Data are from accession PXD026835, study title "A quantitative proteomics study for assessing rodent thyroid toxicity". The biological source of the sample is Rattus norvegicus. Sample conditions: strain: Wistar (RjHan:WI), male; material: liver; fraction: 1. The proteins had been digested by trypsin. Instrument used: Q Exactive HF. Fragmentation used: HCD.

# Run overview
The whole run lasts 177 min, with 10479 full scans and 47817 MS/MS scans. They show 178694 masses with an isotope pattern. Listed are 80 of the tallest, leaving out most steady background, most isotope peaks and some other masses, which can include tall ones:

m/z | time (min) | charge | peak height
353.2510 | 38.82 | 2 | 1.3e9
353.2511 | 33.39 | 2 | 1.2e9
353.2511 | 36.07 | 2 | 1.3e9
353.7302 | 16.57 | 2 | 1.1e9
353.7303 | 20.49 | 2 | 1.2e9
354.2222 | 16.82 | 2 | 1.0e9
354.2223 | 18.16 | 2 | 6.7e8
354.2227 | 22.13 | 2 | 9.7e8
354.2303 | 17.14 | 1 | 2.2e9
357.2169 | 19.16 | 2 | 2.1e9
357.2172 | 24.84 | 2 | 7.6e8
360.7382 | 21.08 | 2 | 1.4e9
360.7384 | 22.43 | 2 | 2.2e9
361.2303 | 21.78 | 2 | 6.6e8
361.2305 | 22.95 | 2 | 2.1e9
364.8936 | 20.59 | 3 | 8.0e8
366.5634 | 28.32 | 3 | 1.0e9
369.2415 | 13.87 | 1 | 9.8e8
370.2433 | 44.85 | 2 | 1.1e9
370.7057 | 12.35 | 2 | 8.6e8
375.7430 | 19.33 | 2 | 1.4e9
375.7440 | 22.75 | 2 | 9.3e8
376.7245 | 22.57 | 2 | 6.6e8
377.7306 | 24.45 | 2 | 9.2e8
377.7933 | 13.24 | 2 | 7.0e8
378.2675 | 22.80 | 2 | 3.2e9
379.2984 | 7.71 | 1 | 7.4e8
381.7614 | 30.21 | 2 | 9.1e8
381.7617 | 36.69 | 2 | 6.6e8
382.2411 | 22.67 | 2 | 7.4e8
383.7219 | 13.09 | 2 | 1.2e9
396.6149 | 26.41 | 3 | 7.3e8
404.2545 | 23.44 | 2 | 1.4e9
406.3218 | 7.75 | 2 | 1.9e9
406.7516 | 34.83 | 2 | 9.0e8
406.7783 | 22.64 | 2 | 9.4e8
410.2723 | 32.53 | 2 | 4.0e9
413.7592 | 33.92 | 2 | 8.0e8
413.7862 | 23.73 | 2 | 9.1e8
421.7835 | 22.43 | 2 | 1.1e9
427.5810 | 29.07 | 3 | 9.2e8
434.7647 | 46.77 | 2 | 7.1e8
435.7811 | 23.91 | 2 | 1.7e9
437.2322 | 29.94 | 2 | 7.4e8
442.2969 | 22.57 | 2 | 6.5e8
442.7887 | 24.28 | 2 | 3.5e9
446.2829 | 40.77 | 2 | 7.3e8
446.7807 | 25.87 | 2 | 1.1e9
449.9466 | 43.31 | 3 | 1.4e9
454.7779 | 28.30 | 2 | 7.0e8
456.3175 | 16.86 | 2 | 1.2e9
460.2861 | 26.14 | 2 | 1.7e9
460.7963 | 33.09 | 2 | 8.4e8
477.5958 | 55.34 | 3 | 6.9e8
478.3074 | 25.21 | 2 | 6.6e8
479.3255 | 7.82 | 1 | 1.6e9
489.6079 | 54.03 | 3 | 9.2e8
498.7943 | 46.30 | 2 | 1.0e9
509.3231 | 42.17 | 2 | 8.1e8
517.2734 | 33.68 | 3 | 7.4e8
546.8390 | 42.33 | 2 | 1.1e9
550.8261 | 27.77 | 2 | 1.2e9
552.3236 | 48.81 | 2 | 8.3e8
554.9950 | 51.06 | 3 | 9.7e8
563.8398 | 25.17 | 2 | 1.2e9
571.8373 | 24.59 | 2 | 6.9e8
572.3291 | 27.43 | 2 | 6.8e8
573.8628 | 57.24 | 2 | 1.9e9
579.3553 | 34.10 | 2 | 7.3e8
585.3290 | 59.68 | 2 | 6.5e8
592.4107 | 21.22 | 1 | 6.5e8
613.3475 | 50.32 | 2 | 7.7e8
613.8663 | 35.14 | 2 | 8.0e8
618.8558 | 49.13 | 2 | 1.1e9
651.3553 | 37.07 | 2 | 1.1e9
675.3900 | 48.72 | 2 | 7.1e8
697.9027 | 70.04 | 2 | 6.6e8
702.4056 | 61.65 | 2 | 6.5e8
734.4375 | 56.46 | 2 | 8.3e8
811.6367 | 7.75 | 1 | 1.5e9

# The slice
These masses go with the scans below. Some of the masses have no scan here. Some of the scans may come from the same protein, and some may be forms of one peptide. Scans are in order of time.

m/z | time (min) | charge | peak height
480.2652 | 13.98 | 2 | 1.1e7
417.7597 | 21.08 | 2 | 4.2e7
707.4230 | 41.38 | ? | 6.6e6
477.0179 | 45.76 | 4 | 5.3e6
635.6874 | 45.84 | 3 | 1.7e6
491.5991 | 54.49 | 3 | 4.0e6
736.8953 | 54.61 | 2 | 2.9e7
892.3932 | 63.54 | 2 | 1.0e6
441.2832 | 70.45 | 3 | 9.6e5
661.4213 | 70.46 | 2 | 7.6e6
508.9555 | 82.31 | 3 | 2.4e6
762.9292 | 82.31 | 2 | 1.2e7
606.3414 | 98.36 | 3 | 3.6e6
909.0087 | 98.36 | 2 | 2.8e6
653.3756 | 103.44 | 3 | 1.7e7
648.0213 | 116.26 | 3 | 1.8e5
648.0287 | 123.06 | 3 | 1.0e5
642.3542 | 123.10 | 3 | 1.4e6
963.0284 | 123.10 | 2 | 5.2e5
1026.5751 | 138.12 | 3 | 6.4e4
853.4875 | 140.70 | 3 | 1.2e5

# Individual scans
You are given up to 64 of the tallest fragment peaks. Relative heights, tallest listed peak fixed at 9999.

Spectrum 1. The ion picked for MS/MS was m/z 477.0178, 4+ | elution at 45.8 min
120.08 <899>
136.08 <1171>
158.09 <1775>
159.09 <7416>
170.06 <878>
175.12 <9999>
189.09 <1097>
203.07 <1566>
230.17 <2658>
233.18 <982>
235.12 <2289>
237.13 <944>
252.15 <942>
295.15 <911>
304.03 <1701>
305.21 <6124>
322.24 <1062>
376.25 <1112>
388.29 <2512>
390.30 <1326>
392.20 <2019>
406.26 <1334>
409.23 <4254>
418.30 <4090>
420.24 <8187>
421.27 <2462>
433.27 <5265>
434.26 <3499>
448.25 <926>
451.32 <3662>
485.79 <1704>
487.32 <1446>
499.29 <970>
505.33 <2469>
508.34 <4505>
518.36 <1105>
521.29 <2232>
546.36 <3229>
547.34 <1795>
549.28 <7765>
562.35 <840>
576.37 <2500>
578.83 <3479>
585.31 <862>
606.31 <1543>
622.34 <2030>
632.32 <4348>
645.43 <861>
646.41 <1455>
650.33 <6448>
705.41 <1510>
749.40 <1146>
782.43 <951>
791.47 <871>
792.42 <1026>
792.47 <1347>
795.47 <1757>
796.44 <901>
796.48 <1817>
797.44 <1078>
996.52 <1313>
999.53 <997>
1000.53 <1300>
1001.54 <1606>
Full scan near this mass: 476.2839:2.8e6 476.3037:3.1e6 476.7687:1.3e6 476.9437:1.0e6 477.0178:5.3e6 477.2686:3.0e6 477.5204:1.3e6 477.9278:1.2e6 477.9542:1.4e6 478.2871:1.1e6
Fragment ions:
175.12: y1
409.23: y3
421.27: y4^2+
485.79: y5^2+
578.83: y6^2+
420.24: b1
549.28: b2
650.33: b3
749.40: b4
797.44: b8^2+
158.09: y1-17
295.15: y2-17
392.20: y3-17
632.32: b3-18
521.29: a2
622.34: a3
235.12: internal PH
562.35: internal EK(+304.21)
159.09: Imm-W
305.21: cleaved tag
Best match: (+304.21)-DETVWEK(+304.21)PHR
Conf.: 99%

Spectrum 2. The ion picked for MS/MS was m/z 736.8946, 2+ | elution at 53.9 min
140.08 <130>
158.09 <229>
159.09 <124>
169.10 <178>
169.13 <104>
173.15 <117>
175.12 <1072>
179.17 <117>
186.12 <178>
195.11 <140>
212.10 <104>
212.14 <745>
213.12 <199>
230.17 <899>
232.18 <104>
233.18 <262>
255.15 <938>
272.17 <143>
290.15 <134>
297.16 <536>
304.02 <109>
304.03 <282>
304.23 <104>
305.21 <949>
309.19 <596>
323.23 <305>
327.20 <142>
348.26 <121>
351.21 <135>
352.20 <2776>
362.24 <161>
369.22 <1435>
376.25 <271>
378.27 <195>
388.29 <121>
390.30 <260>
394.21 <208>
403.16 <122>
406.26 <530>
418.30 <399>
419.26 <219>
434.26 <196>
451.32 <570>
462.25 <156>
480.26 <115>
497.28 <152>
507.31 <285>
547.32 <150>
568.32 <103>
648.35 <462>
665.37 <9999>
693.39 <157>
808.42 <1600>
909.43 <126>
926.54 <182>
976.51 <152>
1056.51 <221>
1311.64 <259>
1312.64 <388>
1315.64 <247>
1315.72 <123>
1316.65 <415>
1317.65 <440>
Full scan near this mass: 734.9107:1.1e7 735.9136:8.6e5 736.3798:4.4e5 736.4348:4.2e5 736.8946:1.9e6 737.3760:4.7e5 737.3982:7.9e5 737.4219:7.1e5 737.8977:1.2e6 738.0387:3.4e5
Fragment ions:
175.12: y1
272.17: y2
369.22: y3
497.28: y4
568.32: y5
665.37: y6
406.26: b1
507.31: b2
693.39: b3
808.42: b4
976.51: b6
158.09: y1-17
255.15: y2-17
351.21: y3-18
352.20: y3-17
480.26: y4-17
648.35: y6-17
378.27: a1
169.10: internal PA
195.11: internal PP
297.16: internal PAQ
394.21: internal PAQP
403.16: internal TWD
159.09: Imm-W
305.21: cleaved tag
Best match: (+304.21)-TTWDPAQPPR
Conf.: 99%

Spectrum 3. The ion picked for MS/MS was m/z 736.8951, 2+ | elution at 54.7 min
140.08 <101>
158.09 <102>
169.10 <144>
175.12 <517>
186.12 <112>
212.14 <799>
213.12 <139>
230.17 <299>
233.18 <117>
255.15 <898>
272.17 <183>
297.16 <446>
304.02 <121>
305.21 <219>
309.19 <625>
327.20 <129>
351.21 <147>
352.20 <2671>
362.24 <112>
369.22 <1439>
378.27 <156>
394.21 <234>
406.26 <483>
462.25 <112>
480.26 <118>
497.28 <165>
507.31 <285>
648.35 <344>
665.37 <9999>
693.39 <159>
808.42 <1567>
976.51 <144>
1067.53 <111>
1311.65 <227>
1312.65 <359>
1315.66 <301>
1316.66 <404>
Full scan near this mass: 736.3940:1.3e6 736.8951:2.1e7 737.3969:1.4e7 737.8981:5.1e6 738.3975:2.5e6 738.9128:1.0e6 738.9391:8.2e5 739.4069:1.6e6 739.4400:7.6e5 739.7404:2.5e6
Same precursor as scan 2. Recurring here: that scan's b3, b4, b6, y1, y2, y3, y4 and y6.
Fragment ions:
175.12: y1
272.17: y2
369.22: y3
497.28: y4
665.37: y6
1067.53: y9
406.26: b1
507.31: b2
693.39: b3
808.42: b4
976.51: b6
158.09: y1-17
255.15: y2-17
351.21: y3-18
352.20: y3-17
480.26: y4-17
648.35: y6-17
378.27: a1
169.10: internal PA
297.16: internal PAQ
394.21: internal PAQP
305.21: cleaved tag
Best match: (+304.21)-TTWDPAQPPR
Conf.: 99%

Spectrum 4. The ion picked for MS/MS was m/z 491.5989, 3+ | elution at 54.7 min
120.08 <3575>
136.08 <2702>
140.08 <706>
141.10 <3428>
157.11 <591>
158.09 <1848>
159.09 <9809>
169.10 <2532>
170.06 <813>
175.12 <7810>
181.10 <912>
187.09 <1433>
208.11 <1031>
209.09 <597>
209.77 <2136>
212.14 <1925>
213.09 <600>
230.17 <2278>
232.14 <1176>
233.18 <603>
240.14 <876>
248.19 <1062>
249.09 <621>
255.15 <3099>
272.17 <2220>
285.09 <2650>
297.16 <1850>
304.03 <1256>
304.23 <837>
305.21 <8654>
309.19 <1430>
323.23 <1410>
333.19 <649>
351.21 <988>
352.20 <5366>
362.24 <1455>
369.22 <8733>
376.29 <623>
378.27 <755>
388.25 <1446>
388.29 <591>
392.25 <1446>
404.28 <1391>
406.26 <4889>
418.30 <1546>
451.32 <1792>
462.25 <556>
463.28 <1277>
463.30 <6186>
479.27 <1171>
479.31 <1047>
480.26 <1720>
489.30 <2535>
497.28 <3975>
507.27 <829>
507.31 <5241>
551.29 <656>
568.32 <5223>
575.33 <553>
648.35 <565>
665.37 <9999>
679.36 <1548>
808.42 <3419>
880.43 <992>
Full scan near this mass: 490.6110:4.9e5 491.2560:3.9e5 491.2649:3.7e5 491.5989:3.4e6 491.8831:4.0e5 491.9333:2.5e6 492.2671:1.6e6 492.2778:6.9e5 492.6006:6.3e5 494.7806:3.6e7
The same neutral mass as scan 2, in a different charge state. Shared peaks include scan 2's b2, b4, y1, y2, y3, y4, y5 and y6.
Fragment ions:
175.12: y1
272.17: y2
369.22: y3
497.28: y4
568.32: y5
665.37: y6
333.19: y6^2+
406.26: b1
507.31: b2
808.42: b4
157.11: y1-18
158.09: y1-17
255.15: y2-17
351.21: y3-18
352.20: y3-17
479.27: y4-18
480.26: y4-17
551.29: y5-17
648.35: y6-17
489.30: b2-18
378.27: a1
479.31: a2
141.10: internal PA-28
169.10: internal PA
213.09: internal DP
297.16: internal PAQ
159.09: Imm-W
305.21: cleaved tag
Best match: (+304.21)-TTWDPAQPPR
Conf.: 99%

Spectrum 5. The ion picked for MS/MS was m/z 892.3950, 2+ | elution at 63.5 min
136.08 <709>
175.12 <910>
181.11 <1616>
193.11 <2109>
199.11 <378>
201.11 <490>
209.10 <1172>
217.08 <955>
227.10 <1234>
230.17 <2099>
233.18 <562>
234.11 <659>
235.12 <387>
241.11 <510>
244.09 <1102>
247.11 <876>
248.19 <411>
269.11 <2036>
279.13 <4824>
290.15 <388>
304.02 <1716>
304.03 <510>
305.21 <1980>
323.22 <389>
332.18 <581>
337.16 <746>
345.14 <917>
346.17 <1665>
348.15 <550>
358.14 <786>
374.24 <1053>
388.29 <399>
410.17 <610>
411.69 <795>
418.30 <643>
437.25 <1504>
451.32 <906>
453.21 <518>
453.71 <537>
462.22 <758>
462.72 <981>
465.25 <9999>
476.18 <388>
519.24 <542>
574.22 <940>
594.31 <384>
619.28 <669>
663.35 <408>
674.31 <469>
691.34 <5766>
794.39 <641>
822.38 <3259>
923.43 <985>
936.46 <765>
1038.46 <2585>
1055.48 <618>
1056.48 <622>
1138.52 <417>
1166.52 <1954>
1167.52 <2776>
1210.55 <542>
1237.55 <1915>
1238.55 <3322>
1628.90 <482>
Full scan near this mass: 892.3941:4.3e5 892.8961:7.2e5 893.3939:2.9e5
Fragment ions:
279.13: y2
410.17: y3
465.25: b1
691.34: b3
822.38: b4
923.43: b5
1038.46: b6
1166.52: b7
1237.55: b8
437.25: a1
663.35: a3
794.39: a4
1138.52: a7
181.11: internal AH-28
199.11: internal PE-28
209.10: internal AH
217.08: internal TD
227.10: internal PE
241.11: internal HM-28
244.09: internal DQ
269.11: internal HM
337.16: internal QAH
345.14: internal TDQ
358.14: internal PEM
476.18: internal MTDQ
574.22: internal PEMTD
136.08: Imm-Y
305.21: cleaved tag
1167.52: b7 13C
Best match: (+304.21)-C(+57.02)PEMTDQAHMPY
Conf.: 99%

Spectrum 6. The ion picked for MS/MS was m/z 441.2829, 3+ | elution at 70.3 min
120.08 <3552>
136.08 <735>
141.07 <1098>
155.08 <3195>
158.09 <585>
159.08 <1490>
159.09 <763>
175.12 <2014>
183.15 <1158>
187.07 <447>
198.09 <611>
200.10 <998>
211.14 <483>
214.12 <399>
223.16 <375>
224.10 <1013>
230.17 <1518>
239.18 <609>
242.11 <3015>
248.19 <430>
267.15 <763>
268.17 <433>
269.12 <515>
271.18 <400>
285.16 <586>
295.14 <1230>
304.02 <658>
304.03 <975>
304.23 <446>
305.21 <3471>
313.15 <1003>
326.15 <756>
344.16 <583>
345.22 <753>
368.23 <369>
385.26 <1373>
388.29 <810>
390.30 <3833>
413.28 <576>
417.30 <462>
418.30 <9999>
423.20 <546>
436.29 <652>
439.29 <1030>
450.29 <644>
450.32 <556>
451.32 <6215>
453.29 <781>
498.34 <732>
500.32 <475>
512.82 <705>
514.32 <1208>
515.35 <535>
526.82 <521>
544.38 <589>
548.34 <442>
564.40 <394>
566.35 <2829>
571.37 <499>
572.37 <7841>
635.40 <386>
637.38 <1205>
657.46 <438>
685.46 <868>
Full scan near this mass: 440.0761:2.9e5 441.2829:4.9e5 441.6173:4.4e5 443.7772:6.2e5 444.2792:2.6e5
Fragment ions:
451.32: y1
566.35: y2
637.38: y3
418.30: b1
515.35: b2
572.37: b3
685.46: b4
548.34: y2-18
390.30: a1
544.38: a3
657.46: a4
155.08: internal PG
159.08: internal AD-28
187.07: internal AD
268.17: internal PGL
305.21: cleaved tag
Best match: (+304.21)-IPGLADK(+304.21)
Conf.: 98%

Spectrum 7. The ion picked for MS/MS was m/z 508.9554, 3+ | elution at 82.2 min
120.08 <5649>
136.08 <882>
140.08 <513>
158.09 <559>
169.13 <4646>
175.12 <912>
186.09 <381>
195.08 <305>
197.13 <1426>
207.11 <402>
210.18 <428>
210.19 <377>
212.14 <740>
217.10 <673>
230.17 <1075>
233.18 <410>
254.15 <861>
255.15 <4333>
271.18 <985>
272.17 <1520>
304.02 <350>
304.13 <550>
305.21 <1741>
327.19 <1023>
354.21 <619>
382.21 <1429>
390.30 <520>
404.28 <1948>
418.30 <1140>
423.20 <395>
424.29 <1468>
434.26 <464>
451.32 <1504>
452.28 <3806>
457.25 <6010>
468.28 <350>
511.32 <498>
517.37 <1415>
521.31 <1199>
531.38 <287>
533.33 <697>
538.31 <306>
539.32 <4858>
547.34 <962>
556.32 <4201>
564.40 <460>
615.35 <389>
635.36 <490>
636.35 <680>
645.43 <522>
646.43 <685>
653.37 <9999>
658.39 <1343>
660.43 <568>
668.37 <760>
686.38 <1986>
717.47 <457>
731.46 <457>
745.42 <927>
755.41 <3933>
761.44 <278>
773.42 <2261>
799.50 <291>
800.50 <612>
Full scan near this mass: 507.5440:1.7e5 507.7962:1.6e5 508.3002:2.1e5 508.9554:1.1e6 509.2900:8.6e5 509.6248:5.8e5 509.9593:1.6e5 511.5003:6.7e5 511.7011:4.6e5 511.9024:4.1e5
Fragment ions:
175.12: y1
272.17: y2
457.25: y4
556.32: y5
653.37: y6
327.19: y6^2+
452.28: b1
539.32: b2
686.38: b3
773.42: b4
158.09: y1-17
255.15: y2-17
636.35: y6-17
521.31: b2-18
668.37: b3-18
755.41: b4-18
424.29: a1
511.32: a2
658.39: a3
745.42: a4
169.13: internal VP-28
186.09: internal GQ
197.13: internal VP
254.15: internal PVG
382.21: internal PVGQ
120.08: Imm-F
305.21: cleaved tag
Best match: (+304.21)-FSFSVPVGQPR
Conf.: 99%

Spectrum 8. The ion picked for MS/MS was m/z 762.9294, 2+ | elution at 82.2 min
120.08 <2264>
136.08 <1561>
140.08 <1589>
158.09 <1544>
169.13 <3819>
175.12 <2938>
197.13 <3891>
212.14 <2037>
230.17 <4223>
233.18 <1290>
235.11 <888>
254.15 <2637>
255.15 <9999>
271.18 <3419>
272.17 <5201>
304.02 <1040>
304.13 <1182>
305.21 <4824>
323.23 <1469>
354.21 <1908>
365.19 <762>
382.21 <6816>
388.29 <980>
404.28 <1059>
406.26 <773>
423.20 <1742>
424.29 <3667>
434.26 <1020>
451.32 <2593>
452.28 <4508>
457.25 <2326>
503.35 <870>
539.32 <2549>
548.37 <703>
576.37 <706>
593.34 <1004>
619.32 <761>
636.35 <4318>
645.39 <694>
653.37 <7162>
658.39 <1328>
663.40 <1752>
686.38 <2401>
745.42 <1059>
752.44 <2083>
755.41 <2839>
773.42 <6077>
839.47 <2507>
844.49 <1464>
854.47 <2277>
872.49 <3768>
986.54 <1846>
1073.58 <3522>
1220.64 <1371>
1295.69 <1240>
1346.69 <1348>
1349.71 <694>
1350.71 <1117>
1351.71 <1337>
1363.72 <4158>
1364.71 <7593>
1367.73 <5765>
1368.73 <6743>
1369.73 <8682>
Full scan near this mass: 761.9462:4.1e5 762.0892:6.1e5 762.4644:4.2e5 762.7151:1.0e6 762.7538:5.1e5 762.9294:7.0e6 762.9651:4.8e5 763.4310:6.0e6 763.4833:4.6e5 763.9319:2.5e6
Same neutral mass as scan 7, in a different charge state and at about the same time. Recurring here: that scan's b1, b2, b3, b4, y1, y2, y4 and y6.
Fragment ions:
175.12: y1
272.17: y2
457.25: y4
653.37: y6
752.44: y7
839.47: y8
986.54: y9
1073.58: y10
452.28: b1
539.32: b2
686.38: b3
773.42: b4
872.49: b5
158.09: y1-17
255.15: y2-17
636.35: y6-17
755.41: b4-18
854.47: b5-18
424.29: a1
658.39: a3
745.42: a4
844.49: a5
169.13: internal VP-28
197.13: internal VP
235.11: internal SF
254.15: internal PVG
382.21: internal PVGQ
120.08: Imm-F
305.21: cleaved tag
Best match: (+304.21)-FSFSVPVGQPR
Conf.: 99%

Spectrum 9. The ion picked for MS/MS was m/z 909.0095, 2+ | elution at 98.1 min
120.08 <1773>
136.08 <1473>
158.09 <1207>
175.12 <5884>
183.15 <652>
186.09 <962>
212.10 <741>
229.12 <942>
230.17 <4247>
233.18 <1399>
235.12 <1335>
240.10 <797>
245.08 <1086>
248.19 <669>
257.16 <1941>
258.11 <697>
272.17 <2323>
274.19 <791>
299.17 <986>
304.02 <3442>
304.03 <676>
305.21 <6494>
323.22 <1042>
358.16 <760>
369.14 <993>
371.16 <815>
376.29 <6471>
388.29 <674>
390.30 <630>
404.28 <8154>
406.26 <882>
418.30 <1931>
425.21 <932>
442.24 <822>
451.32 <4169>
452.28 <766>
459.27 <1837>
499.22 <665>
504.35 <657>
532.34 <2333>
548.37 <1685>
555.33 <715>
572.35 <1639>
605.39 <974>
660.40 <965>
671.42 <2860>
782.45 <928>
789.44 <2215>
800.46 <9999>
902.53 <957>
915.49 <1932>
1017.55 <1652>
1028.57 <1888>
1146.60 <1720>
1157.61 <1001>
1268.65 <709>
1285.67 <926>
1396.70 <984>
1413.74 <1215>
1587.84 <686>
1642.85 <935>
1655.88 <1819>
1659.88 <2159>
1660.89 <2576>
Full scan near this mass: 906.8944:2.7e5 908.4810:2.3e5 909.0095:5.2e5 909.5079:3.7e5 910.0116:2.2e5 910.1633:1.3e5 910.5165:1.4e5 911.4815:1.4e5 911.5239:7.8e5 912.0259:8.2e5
Fragment ions:
175.12: y1
274.19: y2
459.27: y4
572.35: y5
671.42: y6
800.46: y7
915.49: y8
1028.57: y9
1157.61: y10
1285.67: y11
1413.74: y12
404.28: b1
532.34: b2
660.40: b3
789.44: b4
902.53: b5
1017.55: b6
1146.60: b7
158.09: y1-17
257.16: y2-17
442.24: y4-17
555.33: y5-17
782.45: y7-18
1268.65: y11-17
1396.70: y12-17
376.29: a1
504.35: a2
186.09: internal GQ
229.12: internal ID
240.10: internal QE-18
245.08: internal DE
258.11: internal QE
299.17: internal IGQ
358.16: internal EID
305.21: cleaved tag
Best match: (+304.21)-VQQEIDEVIGQVR
Conf.: 99%

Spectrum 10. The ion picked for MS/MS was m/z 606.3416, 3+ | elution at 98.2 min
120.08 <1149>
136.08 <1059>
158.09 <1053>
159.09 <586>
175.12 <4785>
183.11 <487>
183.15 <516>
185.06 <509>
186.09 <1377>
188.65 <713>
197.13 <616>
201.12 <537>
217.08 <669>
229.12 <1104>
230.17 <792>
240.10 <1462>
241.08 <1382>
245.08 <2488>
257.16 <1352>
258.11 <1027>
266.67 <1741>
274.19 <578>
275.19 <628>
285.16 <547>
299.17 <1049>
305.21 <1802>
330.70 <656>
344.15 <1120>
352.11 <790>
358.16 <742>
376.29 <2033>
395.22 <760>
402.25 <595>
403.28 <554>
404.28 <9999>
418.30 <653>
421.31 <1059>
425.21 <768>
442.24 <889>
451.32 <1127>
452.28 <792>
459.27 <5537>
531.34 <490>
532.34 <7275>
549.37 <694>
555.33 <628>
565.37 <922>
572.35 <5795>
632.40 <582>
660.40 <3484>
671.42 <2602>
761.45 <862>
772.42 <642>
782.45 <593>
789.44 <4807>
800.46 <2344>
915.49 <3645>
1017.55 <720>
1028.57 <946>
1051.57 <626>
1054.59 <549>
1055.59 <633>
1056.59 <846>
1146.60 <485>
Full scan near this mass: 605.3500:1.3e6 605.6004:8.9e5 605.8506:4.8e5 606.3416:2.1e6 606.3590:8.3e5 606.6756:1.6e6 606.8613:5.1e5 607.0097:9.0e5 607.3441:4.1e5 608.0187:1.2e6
The same neutral mass as scan 9, in a different charge state and at about the same time. Shared peaks include that scan's y1, y2, y4, y5, y6, y7, y8 and y9.
Fragment ions:
175.12: y1
274.19: y2
402.25: y3
459.27: y4
572.35: y5
671.42: y6
800.46: y7
915.49: y8
1028.57: y9
404.28: b1
532.34: b2
660.40: b3
789.44: b4
1017.55: b6
1146.60: b7
158.09: y1-17
257.16: y2-17
442.24: y4-17
555.33: y5-17
782.45: y7-18
772.42: b4-17
376.29: a1
632.40: a3
761.45: a4
186.09: internal GQ
201.12: internal ID-28
217.08: internal DE-28
229.12: internal ID
240.10: internal QE-18
245.08: internal DE
258.11: internal QE
285.16: internal GQV
299.17: internal IGQ
344.15: internal DEV
358.16: internal EID
305.21: cleaved tag
Best match: (+304.21)-VQQEIDEVIGQVR
Conf.: 99%

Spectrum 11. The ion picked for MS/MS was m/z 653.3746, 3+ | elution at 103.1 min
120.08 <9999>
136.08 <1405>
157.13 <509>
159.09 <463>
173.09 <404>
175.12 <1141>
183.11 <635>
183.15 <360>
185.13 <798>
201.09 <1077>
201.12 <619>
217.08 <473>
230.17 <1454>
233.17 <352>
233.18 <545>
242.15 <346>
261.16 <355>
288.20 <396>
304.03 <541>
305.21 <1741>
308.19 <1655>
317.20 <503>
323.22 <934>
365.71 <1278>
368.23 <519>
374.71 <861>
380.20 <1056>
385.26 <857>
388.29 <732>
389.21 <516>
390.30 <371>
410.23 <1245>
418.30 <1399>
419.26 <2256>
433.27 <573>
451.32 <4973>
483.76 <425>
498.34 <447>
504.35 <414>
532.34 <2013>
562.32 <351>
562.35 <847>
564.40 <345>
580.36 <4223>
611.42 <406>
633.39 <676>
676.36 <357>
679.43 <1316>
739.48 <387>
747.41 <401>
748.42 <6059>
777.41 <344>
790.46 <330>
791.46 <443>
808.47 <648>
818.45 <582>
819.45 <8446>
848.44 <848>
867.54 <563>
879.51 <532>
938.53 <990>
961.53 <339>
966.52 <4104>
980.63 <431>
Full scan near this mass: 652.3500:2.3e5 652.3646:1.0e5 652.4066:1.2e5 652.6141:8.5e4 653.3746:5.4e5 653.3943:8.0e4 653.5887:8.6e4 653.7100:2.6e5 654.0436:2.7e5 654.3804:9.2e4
Fragment ions:
451.32: y1
580.36: y2
679.43: y3
808.47: y4
879.51: y5
419.26: b1
532.34: b2
633.39: b3
748.42: b4
819.45: b5
966.52: b6
562.35: y2-18
790.46: y4-18
504.35: a2
791.46: a5
938.53: a6
157.13: internal LA-28
173.09: internal AE-28
185.13: internal LA
201.09: internal AE
217.08: internal TD
233.17: internal FL-28
261.16: internal FL
120.08: Imm-F
305.21: cleaved tag
Best match: (+304.21)-NLTDAFLAEVEK(+304.21)
Conf.: 99%

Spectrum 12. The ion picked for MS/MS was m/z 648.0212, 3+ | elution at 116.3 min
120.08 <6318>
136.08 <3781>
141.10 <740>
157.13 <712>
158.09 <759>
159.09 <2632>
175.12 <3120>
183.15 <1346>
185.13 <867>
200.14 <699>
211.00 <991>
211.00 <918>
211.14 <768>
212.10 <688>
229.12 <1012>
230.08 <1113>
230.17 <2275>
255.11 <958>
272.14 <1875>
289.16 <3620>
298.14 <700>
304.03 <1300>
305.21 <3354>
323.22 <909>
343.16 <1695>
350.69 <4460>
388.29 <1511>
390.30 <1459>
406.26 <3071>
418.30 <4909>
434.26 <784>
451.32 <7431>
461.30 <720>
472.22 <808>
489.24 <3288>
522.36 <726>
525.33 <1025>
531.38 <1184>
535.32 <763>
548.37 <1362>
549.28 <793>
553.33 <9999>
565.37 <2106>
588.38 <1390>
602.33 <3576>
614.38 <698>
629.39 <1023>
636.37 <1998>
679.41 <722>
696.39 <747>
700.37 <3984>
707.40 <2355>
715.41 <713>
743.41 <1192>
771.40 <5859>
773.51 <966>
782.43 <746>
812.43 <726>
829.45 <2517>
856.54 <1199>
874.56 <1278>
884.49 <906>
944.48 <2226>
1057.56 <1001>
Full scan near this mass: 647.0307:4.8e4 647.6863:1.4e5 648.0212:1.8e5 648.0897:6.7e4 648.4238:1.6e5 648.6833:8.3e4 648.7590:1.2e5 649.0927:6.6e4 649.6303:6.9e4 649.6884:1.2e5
Fragment ions:
175.12: y1
289.16: y2
489.24: y4
602.33: y5
715.41: y6
829.45: y7
944.48: y8
1057.56: y9
406.26: b1
553.33: b2
700.37: b3
771.40: b4
884.49: b5
158.09: y1-17
272.14: y2-17
472.22: y4-17
812.43: y7-17
535.32: b2-18
636.37: b3-64
707.40: b4-64
525.33: a2
743.41: a4
157.13: internal AL-28
185.13: internal AL
229.12: internal LD
230.08: internal DN
343.16: internal LDN
120.08: Imm-F
305.21: cleaved tag
Best match: (+304.21)-TFM(+15.99)ALLDNLLAENR via the M+1 peak
Conf.: 99%

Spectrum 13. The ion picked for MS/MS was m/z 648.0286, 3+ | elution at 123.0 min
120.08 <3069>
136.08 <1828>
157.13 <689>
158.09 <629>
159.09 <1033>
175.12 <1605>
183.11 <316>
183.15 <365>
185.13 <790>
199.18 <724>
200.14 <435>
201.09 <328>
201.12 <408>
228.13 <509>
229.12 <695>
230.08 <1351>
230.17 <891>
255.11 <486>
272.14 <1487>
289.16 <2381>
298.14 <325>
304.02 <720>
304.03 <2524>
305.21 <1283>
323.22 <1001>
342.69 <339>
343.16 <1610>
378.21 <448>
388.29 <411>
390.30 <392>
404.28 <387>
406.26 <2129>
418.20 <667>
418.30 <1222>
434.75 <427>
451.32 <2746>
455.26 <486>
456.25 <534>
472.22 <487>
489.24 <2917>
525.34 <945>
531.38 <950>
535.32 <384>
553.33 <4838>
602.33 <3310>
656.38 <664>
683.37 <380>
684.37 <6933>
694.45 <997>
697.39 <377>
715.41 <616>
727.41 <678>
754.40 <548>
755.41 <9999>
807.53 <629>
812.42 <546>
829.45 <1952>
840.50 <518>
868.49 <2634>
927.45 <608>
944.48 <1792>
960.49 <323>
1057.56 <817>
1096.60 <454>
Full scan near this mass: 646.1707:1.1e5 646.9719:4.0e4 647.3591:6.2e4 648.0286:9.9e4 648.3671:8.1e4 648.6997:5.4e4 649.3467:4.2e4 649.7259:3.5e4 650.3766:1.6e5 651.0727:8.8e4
Fragment ions:
175.12: y1
289.16: y2
418.20: y3
489.24: y4
602.33: y5
715.41: y6
829.45: y7
944.48: y8
1057.56: y9
406.26: b1
553.33: b2
158.09: y1-17
272.14: y2-17
472.22: y4-17
812.42: y7-17
927.45: y8-17
535.32: b2-18
525.34: a2
343.16: internal LDN
456.25: internal LLDN
120.08: Imm-F
305.21: cleaved tag
Best match: (+304.21)-TFM(+15.99)ALLDNLLAENR via the M+1 peak
Conf.: 90%

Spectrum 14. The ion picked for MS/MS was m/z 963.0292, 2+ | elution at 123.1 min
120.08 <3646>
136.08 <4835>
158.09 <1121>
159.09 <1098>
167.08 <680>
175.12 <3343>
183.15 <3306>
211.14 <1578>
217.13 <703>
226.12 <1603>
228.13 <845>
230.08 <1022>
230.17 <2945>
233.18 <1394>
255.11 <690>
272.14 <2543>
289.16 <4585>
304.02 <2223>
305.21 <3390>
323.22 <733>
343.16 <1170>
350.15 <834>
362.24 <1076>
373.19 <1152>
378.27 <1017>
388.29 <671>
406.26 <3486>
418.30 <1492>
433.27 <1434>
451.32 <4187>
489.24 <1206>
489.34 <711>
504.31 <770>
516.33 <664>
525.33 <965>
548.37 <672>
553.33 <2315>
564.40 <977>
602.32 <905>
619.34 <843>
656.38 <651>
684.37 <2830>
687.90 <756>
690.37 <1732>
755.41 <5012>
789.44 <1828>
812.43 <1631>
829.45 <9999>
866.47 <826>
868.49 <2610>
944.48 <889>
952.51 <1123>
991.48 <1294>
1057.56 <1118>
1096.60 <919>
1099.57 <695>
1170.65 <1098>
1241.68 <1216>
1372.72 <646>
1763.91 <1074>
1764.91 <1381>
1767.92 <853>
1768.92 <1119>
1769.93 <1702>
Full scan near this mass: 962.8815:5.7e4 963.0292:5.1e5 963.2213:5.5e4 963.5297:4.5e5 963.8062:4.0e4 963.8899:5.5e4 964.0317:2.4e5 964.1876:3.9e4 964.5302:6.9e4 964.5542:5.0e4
Fragment ions:
175.12: y1
289.16: y2
489.24: y4
602.32: y5
829.45: y7
944.48: y8
1057.56: y9
1170.65: y10
1241.68: y11
1372.72: y12
406.26: b1
553.33: b2
684.37: b3
755.41: b4
868.49: b5
1096.60: b7
158.09: y1-17
272.14: y2-17
812.43: y7-17
378.27: a1
525.33: a2
656.38: a3
228.13: internal NL
230.08: internal DN
343.16: internal LDN
350.15: internal FMA
120.08: Imm-F
305.21: cleaved tag
Best match: (+304.21)-TFMALLDNLLAENR
Conf.: 99%

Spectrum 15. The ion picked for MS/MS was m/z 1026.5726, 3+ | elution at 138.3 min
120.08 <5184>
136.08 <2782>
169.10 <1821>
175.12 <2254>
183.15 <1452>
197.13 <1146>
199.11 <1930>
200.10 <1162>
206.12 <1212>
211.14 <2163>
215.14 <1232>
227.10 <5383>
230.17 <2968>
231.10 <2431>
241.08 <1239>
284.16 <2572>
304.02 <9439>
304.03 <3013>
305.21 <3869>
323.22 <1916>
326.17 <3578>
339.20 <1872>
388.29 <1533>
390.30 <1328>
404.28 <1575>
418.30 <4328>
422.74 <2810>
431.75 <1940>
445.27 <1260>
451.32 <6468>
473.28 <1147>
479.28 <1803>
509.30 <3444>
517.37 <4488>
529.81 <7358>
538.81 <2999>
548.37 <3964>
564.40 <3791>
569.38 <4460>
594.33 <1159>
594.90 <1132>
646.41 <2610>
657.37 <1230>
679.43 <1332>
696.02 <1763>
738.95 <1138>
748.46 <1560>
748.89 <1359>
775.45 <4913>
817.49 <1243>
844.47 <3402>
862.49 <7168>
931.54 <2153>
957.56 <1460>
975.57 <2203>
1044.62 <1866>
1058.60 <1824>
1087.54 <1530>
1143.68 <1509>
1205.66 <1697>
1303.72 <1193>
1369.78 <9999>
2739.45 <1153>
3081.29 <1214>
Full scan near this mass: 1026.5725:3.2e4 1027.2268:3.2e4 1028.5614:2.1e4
Fragment ions:
175.12: y1
569.38: y5
817.49: y7
931.54: y8
1044.62: y9
1143.68: y10
1369.78: y12
418.30: b1
517.37: b2
646.41: b3
775.45: b4
862.49: b5
975.57: b6
1205.66: b8
844.47: b5-18
957.56: b6-18
1058.60: b7-18
390.30: a1
326.17: internal PEV
120.08: Imm-F
305.21: cleaved tag
Best match: (+304.21)-LVEESLTEVSGFIPEVLNTFPALLR
Conf.: 99%

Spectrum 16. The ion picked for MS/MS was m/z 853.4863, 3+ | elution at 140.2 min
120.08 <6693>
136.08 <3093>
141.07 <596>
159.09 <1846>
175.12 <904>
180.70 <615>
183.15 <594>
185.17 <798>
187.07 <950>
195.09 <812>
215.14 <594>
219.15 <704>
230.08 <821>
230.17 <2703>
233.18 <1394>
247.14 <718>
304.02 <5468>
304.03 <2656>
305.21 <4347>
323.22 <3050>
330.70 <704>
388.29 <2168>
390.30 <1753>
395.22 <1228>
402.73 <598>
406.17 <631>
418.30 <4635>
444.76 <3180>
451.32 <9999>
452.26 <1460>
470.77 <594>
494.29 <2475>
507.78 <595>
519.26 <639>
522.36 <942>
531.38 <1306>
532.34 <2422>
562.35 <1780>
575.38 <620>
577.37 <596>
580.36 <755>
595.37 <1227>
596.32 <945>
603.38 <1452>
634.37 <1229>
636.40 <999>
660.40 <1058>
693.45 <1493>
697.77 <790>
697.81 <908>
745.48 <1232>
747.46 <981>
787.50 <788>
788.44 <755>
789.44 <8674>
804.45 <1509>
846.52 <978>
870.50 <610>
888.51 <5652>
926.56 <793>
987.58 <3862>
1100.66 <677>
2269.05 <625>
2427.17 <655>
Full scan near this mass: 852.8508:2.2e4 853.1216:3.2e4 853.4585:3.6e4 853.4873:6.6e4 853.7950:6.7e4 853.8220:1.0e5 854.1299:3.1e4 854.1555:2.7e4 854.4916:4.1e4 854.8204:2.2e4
Fragment ions: nothing assigned
Best match: no reliable match

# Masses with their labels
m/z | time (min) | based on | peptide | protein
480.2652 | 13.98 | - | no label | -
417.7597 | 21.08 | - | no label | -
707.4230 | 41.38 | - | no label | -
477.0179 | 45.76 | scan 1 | (+304.21)-DETVWEK(+304.21)PHR | Cyp2d1
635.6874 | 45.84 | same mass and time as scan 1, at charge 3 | (+304.21)-DETVWEK(+304.21)PHR | Cyp2d1
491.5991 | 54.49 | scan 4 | (+304.21)-TTWDPAQPPR | Cyp2d1 (or a close relative)
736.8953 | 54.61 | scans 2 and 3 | (+304.21)-TTWDPAQPPR | Cyp2d1 (or a close relative)
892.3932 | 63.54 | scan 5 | (+304.21)-C(+57.02)PEMTDQAHMPY | Cyp2d1 (or a close relative)
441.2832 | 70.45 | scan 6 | (+304.21)-IPGLADK(+304.21) | Cyp2d1 (or a close relative)
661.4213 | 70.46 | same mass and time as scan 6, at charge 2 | (+304.21)-IPGLADK(+304.21) | Cyp2d1 (or a close relative)
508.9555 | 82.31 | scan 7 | (+304.21)-FSFSVPVGQPR | Cyp2d1
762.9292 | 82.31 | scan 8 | (+304.21)-FSFSVPVGQPR | Cyp2d1
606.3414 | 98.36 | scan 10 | (+304.21)-VQQEIDEVIGQVR | Cyp2d1 (or a close relative)
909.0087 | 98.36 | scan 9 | (+304.21)-VQQEIDEVIGQVR | Cyp2d1 (or a close relative)
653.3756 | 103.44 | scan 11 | (+304.21)-NLTDAFLAEVEK(+304.21) | Cyp2d1 (or a close relative)
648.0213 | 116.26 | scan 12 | (+304.21)-TFM(+15.99)ALLDNLLAENR via the M+1 peak | Cyp2d1
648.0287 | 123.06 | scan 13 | (+304.21)-TFM(+15.99)ALLDNLLAENR via the M+1 peak | Cyp2d1
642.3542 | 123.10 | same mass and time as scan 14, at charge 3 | (+304.21)-TFMALLDNLLAENR | Cyp2d1
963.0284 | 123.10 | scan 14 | (+304.21)-TFMALLDNLLAENR | Cyp2d1
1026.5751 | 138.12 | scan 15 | (+304.21)-LVEESLTEVSGFIPEVLNTFPALLR | Cyp2d1
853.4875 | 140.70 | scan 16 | no label | -

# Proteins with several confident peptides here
- Scans 1, 2, 3, 4, 5, 6, 7, 8, 9, 10, 11, 12, 13, 14 and 15: 9 peptides of Cytochrome P450 2D1 (Cyp2d1, P10633). These scans cover residues 211-242, 249-284, 334-358, 408-417 and 467-477 of its 504 residues. 5 of the peptides could also come from a close relative.